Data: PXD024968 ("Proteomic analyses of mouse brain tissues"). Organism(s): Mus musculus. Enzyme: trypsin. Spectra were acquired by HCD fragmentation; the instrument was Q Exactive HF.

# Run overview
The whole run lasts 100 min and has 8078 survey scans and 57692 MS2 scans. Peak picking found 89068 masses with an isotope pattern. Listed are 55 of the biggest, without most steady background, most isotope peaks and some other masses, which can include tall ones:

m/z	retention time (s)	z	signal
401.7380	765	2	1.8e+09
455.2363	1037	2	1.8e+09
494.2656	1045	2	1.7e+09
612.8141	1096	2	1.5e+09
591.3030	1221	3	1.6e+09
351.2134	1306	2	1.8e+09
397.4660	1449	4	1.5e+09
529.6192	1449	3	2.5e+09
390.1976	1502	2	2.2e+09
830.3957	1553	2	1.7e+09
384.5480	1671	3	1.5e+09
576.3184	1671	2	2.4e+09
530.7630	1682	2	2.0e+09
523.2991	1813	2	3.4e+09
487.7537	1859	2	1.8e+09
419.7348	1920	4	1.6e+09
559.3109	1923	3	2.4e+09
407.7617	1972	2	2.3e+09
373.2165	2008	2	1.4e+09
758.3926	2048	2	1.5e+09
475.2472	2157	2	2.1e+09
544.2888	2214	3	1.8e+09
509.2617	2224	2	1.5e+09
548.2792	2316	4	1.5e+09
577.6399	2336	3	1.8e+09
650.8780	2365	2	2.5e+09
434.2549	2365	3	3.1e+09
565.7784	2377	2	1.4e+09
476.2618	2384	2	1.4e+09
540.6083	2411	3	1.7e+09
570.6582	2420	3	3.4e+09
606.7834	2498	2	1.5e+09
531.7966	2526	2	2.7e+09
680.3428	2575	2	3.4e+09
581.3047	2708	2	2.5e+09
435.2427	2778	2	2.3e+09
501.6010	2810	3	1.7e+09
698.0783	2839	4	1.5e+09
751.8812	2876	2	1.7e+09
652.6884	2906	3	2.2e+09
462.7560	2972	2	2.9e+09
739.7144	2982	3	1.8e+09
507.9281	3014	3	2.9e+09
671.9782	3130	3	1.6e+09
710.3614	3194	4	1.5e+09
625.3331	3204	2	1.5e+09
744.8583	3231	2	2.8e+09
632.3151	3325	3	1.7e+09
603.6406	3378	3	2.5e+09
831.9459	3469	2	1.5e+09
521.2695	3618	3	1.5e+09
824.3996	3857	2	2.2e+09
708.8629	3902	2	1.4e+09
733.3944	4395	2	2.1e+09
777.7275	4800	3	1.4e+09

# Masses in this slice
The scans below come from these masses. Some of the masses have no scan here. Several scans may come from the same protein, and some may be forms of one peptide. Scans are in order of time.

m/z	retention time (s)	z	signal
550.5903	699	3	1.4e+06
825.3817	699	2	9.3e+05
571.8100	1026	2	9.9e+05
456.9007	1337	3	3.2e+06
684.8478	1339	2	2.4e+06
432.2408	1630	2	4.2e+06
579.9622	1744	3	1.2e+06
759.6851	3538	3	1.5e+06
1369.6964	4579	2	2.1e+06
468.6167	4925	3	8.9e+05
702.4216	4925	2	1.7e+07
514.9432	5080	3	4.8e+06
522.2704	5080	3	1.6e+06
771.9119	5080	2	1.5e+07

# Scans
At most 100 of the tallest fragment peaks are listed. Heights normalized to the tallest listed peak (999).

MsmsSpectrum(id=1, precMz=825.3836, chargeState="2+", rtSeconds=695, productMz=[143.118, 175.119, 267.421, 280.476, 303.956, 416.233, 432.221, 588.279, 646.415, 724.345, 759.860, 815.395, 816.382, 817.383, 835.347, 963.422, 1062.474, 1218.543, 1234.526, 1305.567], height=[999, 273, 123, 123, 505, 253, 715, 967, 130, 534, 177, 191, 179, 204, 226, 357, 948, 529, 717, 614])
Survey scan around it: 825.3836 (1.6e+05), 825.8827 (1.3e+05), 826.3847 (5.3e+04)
Top hit: MAK(+14.02)AGDVQSGGSDQER - 90%
Source protein: Ryanodine receptor 1 (Ryr1, E9PZQ0)
Fragment annotation: y1+ at 175.119; y3+ at 432.221; y8+ at 835.347; y9+ at 963.422; y10+ at 1062.474; y12+ at 1234.526; y13+ at 1305.567; y14++ at 724.345; y15++ at 759.860; b4+ at 416.233; b6+ at 588.279; b8+ at 815.395; b13+ at 1218.543; parent-H2O++ at 816.382

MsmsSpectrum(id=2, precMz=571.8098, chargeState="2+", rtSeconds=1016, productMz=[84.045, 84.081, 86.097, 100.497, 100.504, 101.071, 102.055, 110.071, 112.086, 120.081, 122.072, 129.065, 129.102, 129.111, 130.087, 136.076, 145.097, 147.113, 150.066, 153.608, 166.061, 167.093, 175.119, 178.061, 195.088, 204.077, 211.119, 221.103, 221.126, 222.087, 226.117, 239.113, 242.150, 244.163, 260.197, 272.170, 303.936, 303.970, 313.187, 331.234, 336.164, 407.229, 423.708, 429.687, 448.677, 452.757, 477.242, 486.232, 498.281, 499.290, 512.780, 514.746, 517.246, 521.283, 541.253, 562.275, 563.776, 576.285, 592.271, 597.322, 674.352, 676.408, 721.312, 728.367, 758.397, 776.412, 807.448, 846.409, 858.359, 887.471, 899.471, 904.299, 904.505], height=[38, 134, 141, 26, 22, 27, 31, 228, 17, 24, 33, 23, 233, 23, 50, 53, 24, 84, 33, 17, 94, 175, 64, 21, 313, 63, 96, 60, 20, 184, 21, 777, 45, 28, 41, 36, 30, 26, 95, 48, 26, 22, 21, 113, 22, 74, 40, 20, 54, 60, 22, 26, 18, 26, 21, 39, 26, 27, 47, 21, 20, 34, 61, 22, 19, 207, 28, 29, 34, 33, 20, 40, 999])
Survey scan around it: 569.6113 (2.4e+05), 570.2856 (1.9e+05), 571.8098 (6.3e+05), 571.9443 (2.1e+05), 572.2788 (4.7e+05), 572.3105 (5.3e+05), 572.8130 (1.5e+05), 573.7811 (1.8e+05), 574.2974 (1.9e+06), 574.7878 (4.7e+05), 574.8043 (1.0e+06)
Top hit: THPMLRPYK - 99%
Source protein: Ryanodine receptor 1 (Ryr1, E9PZQ0)
Fragment annotation: y1+ at 147.113; y3+ at 407.229; y5+ at 676.408; y6+ at 807.448; y7+ at 904.505; y7++ at 452.757; y8++ at 521.283; b2+ at 239.113; b3+ at 336.164; y1-H2O+ at 129.102; y1-NH3+ at 130.087; y7-NH3+ at 887.471; y8-NH3++ at 512.780; b2-H2O+ at 221.103; b5-H2O+ at 562.275; a2+ at 211.119; internal-PMLR at 498.281; internal-PMLRPY at 758.397; immonium K-NH3 at 84.081; immonium L/I at 86.097; immonium H at 110.071; immonium R-NH3 at 112.086; immonium Y at 136.076

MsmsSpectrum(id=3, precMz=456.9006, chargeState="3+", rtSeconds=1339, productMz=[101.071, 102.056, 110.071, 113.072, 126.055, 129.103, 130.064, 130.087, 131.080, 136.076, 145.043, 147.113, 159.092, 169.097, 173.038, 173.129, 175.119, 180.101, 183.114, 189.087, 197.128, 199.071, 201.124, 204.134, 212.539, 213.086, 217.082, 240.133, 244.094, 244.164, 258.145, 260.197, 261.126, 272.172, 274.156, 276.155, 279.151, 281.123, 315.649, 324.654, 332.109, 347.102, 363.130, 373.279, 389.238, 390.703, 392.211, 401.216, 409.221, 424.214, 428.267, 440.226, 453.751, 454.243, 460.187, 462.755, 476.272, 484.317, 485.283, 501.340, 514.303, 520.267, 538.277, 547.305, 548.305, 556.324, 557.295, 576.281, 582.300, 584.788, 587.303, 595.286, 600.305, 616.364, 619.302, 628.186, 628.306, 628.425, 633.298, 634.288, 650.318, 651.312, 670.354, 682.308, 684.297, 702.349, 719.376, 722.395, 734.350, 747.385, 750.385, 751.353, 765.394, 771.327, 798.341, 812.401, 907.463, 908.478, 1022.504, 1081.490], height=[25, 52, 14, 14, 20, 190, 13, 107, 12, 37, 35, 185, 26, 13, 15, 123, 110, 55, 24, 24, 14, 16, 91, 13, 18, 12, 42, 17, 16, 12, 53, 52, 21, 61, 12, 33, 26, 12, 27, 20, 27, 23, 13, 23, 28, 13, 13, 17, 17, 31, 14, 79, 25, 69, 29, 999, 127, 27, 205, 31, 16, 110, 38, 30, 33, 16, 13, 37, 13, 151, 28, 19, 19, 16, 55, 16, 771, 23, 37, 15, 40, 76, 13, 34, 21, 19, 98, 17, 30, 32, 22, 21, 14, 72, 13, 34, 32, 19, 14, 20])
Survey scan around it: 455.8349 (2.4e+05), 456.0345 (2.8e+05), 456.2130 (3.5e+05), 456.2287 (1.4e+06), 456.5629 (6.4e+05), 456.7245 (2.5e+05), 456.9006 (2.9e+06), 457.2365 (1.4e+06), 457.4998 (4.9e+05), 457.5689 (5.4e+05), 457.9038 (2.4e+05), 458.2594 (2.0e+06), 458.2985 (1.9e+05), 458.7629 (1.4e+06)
Top hit: ISEDPARDGPGVR - 99%
Source protein: Ryanodine receptor 1 (Ryr1, E9PZQ0)
Fragment annotation: y1+ at 175.119; y4+ at 428.267; y5+ at 485.283; y6+ at 600.305; y9++ at 462.755; y10++ at 520.267; y11++ at 584.788; y12++ at 628.306; b2+ at 201.124; y6-H2O+ at 582.300; y9-H2O++ at 453.751; y9-NH3++ at 454.243; y10-NH3+ at 1022.504; y11-NH3++ at 576.281; y12-H2O++ at 619.302; b2-H2O+ at 183.114; a2+ at 173.129; internal-PA at 169.097; internal-SE-CO at 189.087; internal-SE-H2O at 199.071; internal-DP at 213.086; internal-SE at 217.082; internal-SED at 332.109; internal-DPAR at 440.226; immonium E at 102.056

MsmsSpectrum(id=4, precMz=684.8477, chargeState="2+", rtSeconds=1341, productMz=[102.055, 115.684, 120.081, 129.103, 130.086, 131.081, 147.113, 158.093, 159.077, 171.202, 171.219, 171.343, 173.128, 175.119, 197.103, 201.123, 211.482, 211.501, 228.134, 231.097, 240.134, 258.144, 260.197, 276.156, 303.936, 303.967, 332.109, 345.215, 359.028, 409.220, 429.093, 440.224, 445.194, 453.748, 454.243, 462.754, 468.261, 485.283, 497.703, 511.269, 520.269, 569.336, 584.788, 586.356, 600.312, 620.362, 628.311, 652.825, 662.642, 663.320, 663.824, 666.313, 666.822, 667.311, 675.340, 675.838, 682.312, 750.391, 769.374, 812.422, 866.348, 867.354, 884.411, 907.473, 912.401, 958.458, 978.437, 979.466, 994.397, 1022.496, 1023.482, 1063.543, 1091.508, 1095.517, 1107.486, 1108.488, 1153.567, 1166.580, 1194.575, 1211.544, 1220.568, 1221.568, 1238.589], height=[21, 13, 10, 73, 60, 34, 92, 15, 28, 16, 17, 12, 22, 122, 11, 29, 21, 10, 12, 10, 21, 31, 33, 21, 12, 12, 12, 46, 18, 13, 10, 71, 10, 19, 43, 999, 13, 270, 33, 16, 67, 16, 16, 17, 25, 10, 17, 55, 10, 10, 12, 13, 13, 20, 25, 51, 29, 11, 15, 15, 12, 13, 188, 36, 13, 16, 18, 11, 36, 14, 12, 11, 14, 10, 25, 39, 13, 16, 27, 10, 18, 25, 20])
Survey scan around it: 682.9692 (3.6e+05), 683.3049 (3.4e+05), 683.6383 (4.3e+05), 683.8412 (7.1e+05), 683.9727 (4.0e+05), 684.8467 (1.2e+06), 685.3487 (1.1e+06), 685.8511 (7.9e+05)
Same neutral mass as scan 3, at another charge and at about the same time. Shared peaks include that scan's b2+, y1+, y5+, y6+, y9++, y10++, y11++ and y12++.
Top hit: ISEDPARDGPGVR - 99%
Source protein: Ryanodine receptor 1 (Ryr1, E9PZQ0)
Fragment annotation: y1+ at 175.119; y5+ at 485.283; y6+ at 600.312; y9++ at 462.754; y10++ at 520.269; y11++ at 584.788; y12++ at 628.311; b2+ at 201.123; b4+ at 445.194; b8+ at 884.411; b11+ at 1095.517; b12+ at 1194.575; y1-NH3+ at 158.093; y5-NH3+ at 468.261; y9-NH3+ at 907.473; y9-H2O++ at 453.748; y9-NH3++ at 454.243; y10-NH3+ at 1022.496; y12-NH3+ at 1238.589; a2+ at 173.128; a12+ at 1166.580; parent-H2O++ at 675.838; internal-SED at 332.109; internal-DPAR at 440.224; immonium E at 102.055
Likely also present: GRLQTESGEFSR/2 at m/z 683.84, with y3+ at 409.220; y6+ at 682.312; y8+ at 912.401; b9+ at 958.458

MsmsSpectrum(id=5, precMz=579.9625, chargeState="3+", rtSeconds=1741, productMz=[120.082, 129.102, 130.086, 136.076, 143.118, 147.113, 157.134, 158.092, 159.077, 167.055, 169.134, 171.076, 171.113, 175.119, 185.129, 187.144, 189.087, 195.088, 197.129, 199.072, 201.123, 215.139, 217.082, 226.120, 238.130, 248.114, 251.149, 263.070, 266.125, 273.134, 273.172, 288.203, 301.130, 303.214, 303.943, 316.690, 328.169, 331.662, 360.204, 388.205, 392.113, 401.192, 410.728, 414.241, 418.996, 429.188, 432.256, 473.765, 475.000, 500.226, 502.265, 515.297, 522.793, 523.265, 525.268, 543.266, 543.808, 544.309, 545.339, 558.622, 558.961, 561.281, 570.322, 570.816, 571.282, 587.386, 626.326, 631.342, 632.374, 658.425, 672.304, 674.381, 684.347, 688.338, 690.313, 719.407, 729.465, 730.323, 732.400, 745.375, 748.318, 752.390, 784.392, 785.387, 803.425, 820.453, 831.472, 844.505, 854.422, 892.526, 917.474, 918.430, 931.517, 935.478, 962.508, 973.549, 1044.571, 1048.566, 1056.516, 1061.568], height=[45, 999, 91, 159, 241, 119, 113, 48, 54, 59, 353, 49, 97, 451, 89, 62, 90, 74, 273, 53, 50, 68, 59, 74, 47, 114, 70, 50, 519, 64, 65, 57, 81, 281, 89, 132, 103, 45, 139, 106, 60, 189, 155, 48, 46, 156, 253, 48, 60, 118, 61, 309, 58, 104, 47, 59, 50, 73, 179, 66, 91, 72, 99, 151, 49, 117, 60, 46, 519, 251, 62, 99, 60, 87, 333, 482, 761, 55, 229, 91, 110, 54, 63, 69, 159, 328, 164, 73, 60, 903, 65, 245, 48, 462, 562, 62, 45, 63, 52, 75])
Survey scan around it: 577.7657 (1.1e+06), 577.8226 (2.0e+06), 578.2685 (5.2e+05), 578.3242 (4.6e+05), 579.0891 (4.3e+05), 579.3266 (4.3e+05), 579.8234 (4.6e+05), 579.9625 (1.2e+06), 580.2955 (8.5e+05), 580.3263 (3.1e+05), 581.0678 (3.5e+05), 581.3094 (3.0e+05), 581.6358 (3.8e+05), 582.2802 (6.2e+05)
Top hit: GLKDM(+15.99)ELDTSSIEKR - 99%
Source protein: Ryanodine receptor 1 (Ryr1, E9PZQ0)
Fragment annotation: y1+ at 175.119; y2+ at 303.214; y3+ at 432.256; y4+ at 545.339; y4++ at 273.172; y5+ at 632.374; y5++ at 316.690; y6+ at 719.407; y6++ at 360.204; y7+ at 820.453; y7++ at 410.728; y8+ at 935.478; y9+ at 1048.566; y13++ at 784.392; b2+ at 171.113; b4+ at 414.241; b6+ at 690.313; b8+ at 918.430; y1-NH3+ at 158.092; y7-NH3+ at 803.425; y8-H2O+ at 917.474; y13-CH4SO++ at 752.390; b5-H2O+ at 543.266; b6-H2O+ at 672.304; b7-H2O+ at 785.387; b8-CH4SO+ at 854.422; a2+ at 143.118; internal-DM(+15.99)E at 392.113

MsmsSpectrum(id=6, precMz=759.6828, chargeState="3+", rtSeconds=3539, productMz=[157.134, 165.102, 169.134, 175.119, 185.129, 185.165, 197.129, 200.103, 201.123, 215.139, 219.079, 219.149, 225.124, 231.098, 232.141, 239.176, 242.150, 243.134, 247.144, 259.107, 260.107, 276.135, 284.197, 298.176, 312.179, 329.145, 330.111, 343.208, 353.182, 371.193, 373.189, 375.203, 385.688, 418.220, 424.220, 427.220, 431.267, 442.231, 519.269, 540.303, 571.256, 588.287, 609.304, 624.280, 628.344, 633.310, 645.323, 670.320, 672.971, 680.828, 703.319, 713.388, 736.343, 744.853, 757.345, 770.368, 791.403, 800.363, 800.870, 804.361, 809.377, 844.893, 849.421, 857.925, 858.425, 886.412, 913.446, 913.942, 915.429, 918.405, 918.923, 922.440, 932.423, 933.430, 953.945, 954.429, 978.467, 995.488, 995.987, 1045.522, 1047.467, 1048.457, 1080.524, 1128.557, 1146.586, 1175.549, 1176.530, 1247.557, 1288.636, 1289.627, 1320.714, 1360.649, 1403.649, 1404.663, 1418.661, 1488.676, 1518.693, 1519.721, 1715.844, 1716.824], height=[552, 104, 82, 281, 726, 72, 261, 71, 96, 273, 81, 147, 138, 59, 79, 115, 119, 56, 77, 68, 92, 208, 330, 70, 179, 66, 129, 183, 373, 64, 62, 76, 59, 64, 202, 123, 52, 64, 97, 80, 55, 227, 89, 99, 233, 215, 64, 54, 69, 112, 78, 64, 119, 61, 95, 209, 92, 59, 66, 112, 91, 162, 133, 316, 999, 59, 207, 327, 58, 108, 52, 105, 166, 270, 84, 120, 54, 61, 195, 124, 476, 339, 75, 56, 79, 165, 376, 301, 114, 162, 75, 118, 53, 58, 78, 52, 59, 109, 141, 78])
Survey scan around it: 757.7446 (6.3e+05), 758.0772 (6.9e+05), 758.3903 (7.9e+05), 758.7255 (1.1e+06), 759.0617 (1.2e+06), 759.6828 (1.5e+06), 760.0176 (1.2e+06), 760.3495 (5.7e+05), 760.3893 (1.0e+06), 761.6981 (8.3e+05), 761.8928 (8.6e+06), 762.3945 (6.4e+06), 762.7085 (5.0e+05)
Top hit: ELQAM(+15.99)AEQLAENYHNTWGR - 99%
Source protein: Ryanodine receptor 1 (Ryr1, E9PZQ0)
Fragment annotation: y1+ at 175.119; y2+ at 232.141; y3+ at 418.220; y4+ at 519.269; y5+ at 633.310; y6+ at 770.368; y6++ at 385.688; y7+ at 933.430; y8+ at 1047.467; y9+ at 1176.530; y10+ at 1247.557; y10++ at 624.280; y11+ at 1360.649; y11++ at 680.828; y12++ at 744.853; y13++ at 809.377; y14++ at 844.893; y15++ at 918.405; b2+ at 243.134; b3+ at 371.193; b4+ at 442.231; y7-H2O+ at 915.429; y12-NH3++ at 736.343; y13-H2O++ at 800.363; y13-NH3++ at 800.870; y15-CH4SO++ at 886.412; b2-H2O+ at 225.124; b3-H2O+ at 353.182; b4-H2O+ at 424.220; b5-H2O+ at 571.256; a2+ at 215.139; internal-AEQ at 329.145
Likely also present: ALVFQPVTELKDQTDFEHR/3 at m/z 758.39, with b2+ at 185.129; b3+ at 284.197; y2+ at 312.179; b4+ at 431.267; y4+ at 588.287; y5+ at 703.319; y6+ at 804.361; y7+ at 932.423; y9+ at 1175.549; y10+ at 1288.636

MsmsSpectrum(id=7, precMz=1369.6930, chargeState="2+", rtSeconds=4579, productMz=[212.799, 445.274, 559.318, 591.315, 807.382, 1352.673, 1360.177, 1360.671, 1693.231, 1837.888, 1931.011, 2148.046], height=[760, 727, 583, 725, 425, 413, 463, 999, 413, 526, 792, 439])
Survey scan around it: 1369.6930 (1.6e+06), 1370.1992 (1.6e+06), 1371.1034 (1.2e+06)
Top hit: YALKDTDEEVREFLQNNLNLQGK at M+1 - 40%; else YALKDTDEEVREFLQN(+0.98)NLNLQGK - 10%
Source protein: Ryanodine receptor 1 (Ryr1, E9PZQ0), if the peptide is right
Fragment annotation (first sequence): y4+ at 445.274; y5+ at 559.318; y16+ at 1931.011; b5+ at 591.315; b7+ at 807.382; b15+ at 1837.888; parent-H2O++ at 1360.177; parent-NH3++ at 1360.671

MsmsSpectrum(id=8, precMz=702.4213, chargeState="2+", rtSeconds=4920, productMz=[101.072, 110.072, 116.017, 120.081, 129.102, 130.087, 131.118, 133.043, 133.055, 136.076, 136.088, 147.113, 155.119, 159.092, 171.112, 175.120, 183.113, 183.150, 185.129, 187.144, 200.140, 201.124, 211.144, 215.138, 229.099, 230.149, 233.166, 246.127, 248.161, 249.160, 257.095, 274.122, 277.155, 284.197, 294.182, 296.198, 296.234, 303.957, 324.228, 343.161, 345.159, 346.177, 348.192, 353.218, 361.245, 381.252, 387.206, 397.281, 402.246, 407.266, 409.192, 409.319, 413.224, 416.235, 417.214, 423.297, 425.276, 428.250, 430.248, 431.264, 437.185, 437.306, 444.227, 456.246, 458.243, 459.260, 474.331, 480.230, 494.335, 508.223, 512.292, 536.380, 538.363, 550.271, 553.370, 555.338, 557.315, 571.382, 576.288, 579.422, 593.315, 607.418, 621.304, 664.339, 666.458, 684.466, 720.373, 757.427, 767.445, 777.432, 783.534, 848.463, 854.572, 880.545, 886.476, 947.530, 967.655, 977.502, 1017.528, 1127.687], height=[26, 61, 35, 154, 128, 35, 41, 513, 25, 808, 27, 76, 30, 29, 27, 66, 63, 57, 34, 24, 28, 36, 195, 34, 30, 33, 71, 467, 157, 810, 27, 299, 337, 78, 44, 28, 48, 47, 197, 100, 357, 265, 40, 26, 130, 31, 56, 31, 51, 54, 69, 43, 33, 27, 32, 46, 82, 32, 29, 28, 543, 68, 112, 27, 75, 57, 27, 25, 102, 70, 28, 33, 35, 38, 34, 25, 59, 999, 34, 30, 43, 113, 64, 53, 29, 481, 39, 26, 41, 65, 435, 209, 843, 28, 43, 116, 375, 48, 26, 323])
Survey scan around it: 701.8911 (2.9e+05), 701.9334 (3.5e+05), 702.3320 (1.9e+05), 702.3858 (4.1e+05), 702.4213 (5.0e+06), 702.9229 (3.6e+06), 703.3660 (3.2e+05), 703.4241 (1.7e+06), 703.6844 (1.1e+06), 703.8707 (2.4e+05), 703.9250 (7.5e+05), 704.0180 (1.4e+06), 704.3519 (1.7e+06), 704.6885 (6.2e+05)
Top hit: YLC(+57.02)LAVLPLITK - 99%
Source protein: Ryanodine receptor 1 (Ryr1, E9PZQ0)
Fragment annotation: y1+ at 147.113; y2+ at 248.161; y3+ at 361.245; y4+ at 474.331; y5+ at 571.382; y6+ at 684.466; y7+ at 783.534; y8+ at 854.572; y9+ at 967.655; y10+ at 1127.687; b2+ at 277.155; b3+ at 437.185; b4+ at 550.271; b5+ at 621.304; b6+ at 720.373; y1-H2O+ at 129.102; y1-NH3+ at 130.087; y2-H2O+ at 230.149; y5-H2O+ at 553.370; y6-H2O+ at 666.458; y10-H2O++ at 555.338; a2+ at 249.160; a3+ at 409.192; a5+ at 593.315; internal-AV at 171.112; internal-LP-CO at 183.150; internal-LA at 185.129; internal-IT-CO at 187.144; internal-LP at 211.144; internal-IT at 215.138; internal-LC(+57.02)-CO at 246.127; internal-LC(+57.02) at 274.122; internal-LAV at 284.197; internal-LPL at 324.228; internal-C(+57.02)LA at 345.159; internal-AVLP at 381.252; internal-LC(+57.02)L at 387.206; internal-LAVL at 397.281; internal-VLPL at 423.297; internal-PLIT at 425.276; internal-C(+57.02)LAV at 444.227; internal-LC(+57.02)LA at 458.243; immonium C(cam) at 133.043; immonium Y at 136.076

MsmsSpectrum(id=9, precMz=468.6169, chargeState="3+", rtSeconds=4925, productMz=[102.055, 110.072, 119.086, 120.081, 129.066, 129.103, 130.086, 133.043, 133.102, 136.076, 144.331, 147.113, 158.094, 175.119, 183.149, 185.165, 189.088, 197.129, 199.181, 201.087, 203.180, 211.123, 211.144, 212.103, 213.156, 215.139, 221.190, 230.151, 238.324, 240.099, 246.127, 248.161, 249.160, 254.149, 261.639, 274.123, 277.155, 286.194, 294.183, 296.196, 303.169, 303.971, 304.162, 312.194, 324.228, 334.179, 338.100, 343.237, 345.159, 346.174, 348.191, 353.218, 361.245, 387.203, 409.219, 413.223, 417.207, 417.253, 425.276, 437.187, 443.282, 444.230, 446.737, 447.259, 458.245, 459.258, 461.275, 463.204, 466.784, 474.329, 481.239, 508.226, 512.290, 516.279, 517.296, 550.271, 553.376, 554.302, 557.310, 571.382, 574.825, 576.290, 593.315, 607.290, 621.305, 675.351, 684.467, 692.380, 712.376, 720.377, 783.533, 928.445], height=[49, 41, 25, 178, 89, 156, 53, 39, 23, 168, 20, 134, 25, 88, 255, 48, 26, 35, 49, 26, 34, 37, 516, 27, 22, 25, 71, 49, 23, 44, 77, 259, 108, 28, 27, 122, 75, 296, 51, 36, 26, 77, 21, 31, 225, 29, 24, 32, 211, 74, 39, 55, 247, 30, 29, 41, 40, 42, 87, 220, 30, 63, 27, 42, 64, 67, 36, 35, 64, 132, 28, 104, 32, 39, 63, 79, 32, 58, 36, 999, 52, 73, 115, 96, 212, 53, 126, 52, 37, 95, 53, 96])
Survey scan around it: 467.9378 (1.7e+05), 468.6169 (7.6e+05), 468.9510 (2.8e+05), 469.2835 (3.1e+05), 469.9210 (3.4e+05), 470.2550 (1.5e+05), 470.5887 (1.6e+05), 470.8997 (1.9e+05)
Same neutral mass as scan 8, in a different charge state and at about the same time. Recurring here: that scan's b6+, y1+, y2+, y3+, y4+, y5+, y6+ and y7+.
Top hit: YLC(+57.02)LAVLPLITK - 99%
Source protein: Ryanodine receptor 1 (Ryr1, E9PZQ0)
Fragment annotation: y1+ at 147.113; y2+ at 248.161; y3+ at 361.245; y4+ at 474.329; y5+ at 571.382; y5++ at 286.194; y6+ at 684.467; y7+ at 783.533; b2+ at 277.155; b3+ at 437.187; b4+ at 550.271; b5+ at 621.305; b6+ at 720.377; y1-H2O+ at 129.103; y1-NH3+ at 130.086; y2-H2O+ at 230.151; y3-H2O+ at 343.237; y5-H2O+ at 553.376; a2+ at 249.160; a5+ at 593.315; a6+ at 692.380; internal-LP-CO at 183.149; internal-IT-H2O at 197.129; internal-LP at 211.144; internal-IT at 215.139; internal-LC(+57.02)-CO at 246.127; internal-LC(+57.02) at 274.123; internal-LPL at 324.228; internal-C(+57.02)LA at 345.159; internal-PLIT at 425.276; internal-C(+57.02)LAV at 444.230; internal-LC(+57.02)LA at 458.245; immonium C(cam) at 133.043; immonium Y at 136.076

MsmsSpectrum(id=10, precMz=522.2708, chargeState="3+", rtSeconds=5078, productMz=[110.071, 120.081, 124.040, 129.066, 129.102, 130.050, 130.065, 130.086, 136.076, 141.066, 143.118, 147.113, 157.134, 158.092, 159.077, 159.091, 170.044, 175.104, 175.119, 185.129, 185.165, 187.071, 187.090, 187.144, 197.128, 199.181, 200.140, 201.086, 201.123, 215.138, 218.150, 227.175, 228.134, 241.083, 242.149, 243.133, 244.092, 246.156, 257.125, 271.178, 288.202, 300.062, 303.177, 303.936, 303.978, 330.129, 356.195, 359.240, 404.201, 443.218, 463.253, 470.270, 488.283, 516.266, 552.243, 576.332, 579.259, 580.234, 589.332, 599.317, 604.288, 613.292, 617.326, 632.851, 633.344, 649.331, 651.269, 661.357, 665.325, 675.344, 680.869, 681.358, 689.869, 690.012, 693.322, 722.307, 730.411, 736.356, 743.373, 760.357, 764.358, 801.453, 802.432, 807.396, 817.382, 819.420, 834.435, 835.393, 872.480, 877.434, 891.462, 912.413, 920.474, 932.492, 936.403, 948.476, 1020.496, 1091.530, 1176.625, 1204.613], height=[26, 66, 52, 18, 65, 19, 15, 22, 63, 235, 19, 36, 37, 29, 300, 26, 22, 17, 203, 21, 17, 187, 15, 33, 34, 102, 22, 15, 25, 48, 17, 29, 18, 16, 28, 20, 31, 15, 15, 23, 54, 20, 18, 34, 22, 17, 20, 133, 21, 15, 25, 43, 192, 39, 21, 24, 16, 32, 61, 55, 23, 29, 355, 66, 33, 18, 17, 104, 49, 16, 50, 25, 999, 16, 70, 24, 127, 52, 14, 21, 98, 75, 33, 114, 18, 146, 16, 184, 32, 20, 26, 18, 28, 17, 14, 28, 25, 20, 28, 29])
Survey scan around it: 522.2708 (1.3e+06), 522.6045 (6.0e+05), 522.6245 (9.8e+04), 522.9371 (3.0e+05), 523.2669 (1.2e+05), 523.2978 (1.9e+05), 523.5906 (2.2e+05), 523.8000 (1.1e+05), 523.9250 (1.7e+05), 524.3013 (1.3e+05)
Top hit: not identified

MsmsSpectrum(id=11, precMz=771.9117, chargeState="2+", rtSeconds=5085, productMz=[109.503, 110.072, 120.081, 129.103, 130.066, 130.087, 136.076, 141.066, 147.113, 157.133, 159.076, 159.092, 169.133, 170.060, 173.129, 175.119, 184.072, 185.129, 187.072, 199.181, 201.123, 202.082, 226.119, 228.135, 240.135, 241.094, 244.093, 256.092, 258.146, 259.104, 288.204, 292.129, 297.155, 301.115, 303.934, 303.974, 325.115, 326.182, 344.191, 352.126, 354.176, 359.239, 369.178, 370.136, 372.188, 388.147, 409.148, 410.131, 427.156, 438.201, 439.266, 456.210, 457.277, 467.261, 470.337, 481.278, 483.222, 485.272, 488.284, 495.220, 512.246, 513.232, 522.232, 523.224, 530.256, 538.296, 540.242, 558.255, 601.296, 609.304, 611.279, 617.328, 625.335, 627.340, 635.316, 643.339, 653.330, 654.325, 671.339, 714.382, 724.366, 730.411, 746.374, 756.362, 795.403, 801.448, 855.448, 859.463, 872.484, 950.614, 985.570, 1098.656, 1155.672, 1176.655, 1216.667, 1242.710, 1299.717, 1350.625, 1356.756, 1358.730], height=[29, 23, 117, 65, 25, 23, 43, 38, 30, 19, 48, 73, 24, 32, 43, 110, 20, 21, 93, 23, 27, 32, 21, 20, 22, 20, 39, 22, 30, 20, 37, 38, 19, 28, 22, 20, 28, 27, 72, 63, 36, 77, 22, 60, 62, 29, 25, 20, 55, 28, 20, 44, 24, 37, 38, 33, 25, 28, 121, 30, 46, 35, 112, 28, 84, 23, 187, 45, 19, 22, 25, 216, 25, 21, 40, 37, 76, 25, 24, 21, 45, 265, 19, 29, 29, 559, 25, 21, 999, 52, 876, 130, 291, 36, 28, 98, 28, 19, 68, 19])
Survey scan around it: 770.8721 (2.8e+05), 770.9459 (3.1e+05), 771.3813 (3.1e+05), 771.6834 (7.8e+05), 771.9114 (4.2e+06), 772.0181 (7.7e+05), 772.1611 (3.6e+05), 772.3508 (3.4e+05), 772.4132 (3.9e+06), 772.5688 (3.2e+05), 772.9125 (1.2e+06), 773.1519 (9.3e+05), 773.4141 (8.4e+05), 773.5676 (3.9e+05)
Top hit: GEGGSGLLAAIEEAIR - 99%
Source protein: Ryanodine receptor 1 (Ryr1, E9PZQ0)
Fragment annotation: y1+ at 175.119; y2+ at 288.204; y3+ at 359.239; y4+ at 488.284; y5+ at 617.328; y6+ at 730.411; y7+ at 801.448; y8+ at 872.484; y9+ at 985.570; y10+ at 1098.656; y11+ at 1155.672; y12+ at 1242.710; y14+ at 1356.756; b2+ at 187.072; b3+ at 244.093; b4+ at 301.115; b5+ at 388.147; b7+ at 558.255; b8+ at 671.339; b5-H2O+ at 370.136; b6-H2O+ at 427.156; b7-H2O+ at 540.242; b8-H2O+ at 653.330; b9-H2O+ at 724.366; b10-H2O+ at 795.403; a2+ at 159.076; a7+ at 530.256; a8+ at 643.339; internal-LA-CO at 157.133; internal-GGS-H2O at 184.072; internal-LA at 185.129; internal-GGS at 202.082; internal-SGL-H2O at 240.135; internal-SGL at 258.146; internal-GGSG at 259.104

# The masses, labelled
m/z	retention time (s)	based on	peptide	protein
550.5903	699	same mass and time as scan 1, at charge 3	MAK(+14.02)AGDVQSGGSDQER	Ryr1
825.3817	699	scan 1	MAK(+14.02)AGDVQSGGSDQER	Ryr1
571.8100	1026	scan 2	THPMLRPYK	Ryr1
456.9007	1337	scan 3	ISEDPARDGPGVR	Ryr1
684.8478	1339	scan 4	ISEDPARDGPGVR	Ryr1
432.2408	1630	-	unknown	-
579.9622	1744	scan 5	GLKDM(+15.99)ELDTSSIEKR	Ryr1
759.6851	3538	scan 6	ELQAM(+15.99)AEQLAENYHNTWGR	Ryr1
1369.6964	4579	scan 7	YALKDTDEEVREFLQNNLNLQGK at M+1 (only a guess)	Ryr1, if the peptide is right
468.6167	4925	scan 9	YLC(+57.02)LAVLPLITK	Ryr1
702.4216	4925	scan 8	YLC(+57.02)LAVLPLITK	Ryr1
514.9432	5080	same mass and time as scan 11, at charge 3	GEGGSGLLAAIEEAIR	Ryr1
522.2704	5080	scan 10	unknown	-
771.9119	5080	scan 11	GEGGSGLLAAIEEAIR	Ryr1

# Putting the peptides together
- Scans 1, 2, 3, 4, 5, 6, 8, 9 and 11: 7 peptides of Ryanodine receptor 1 (Ryr1, E9PZQ0). These scans cover residues 2371-2399, 2554-2565, 2788-2796, 2871-2889, 2941-2955 and 3479-3494 of its 5035 residues. Scan 7 may belong here too.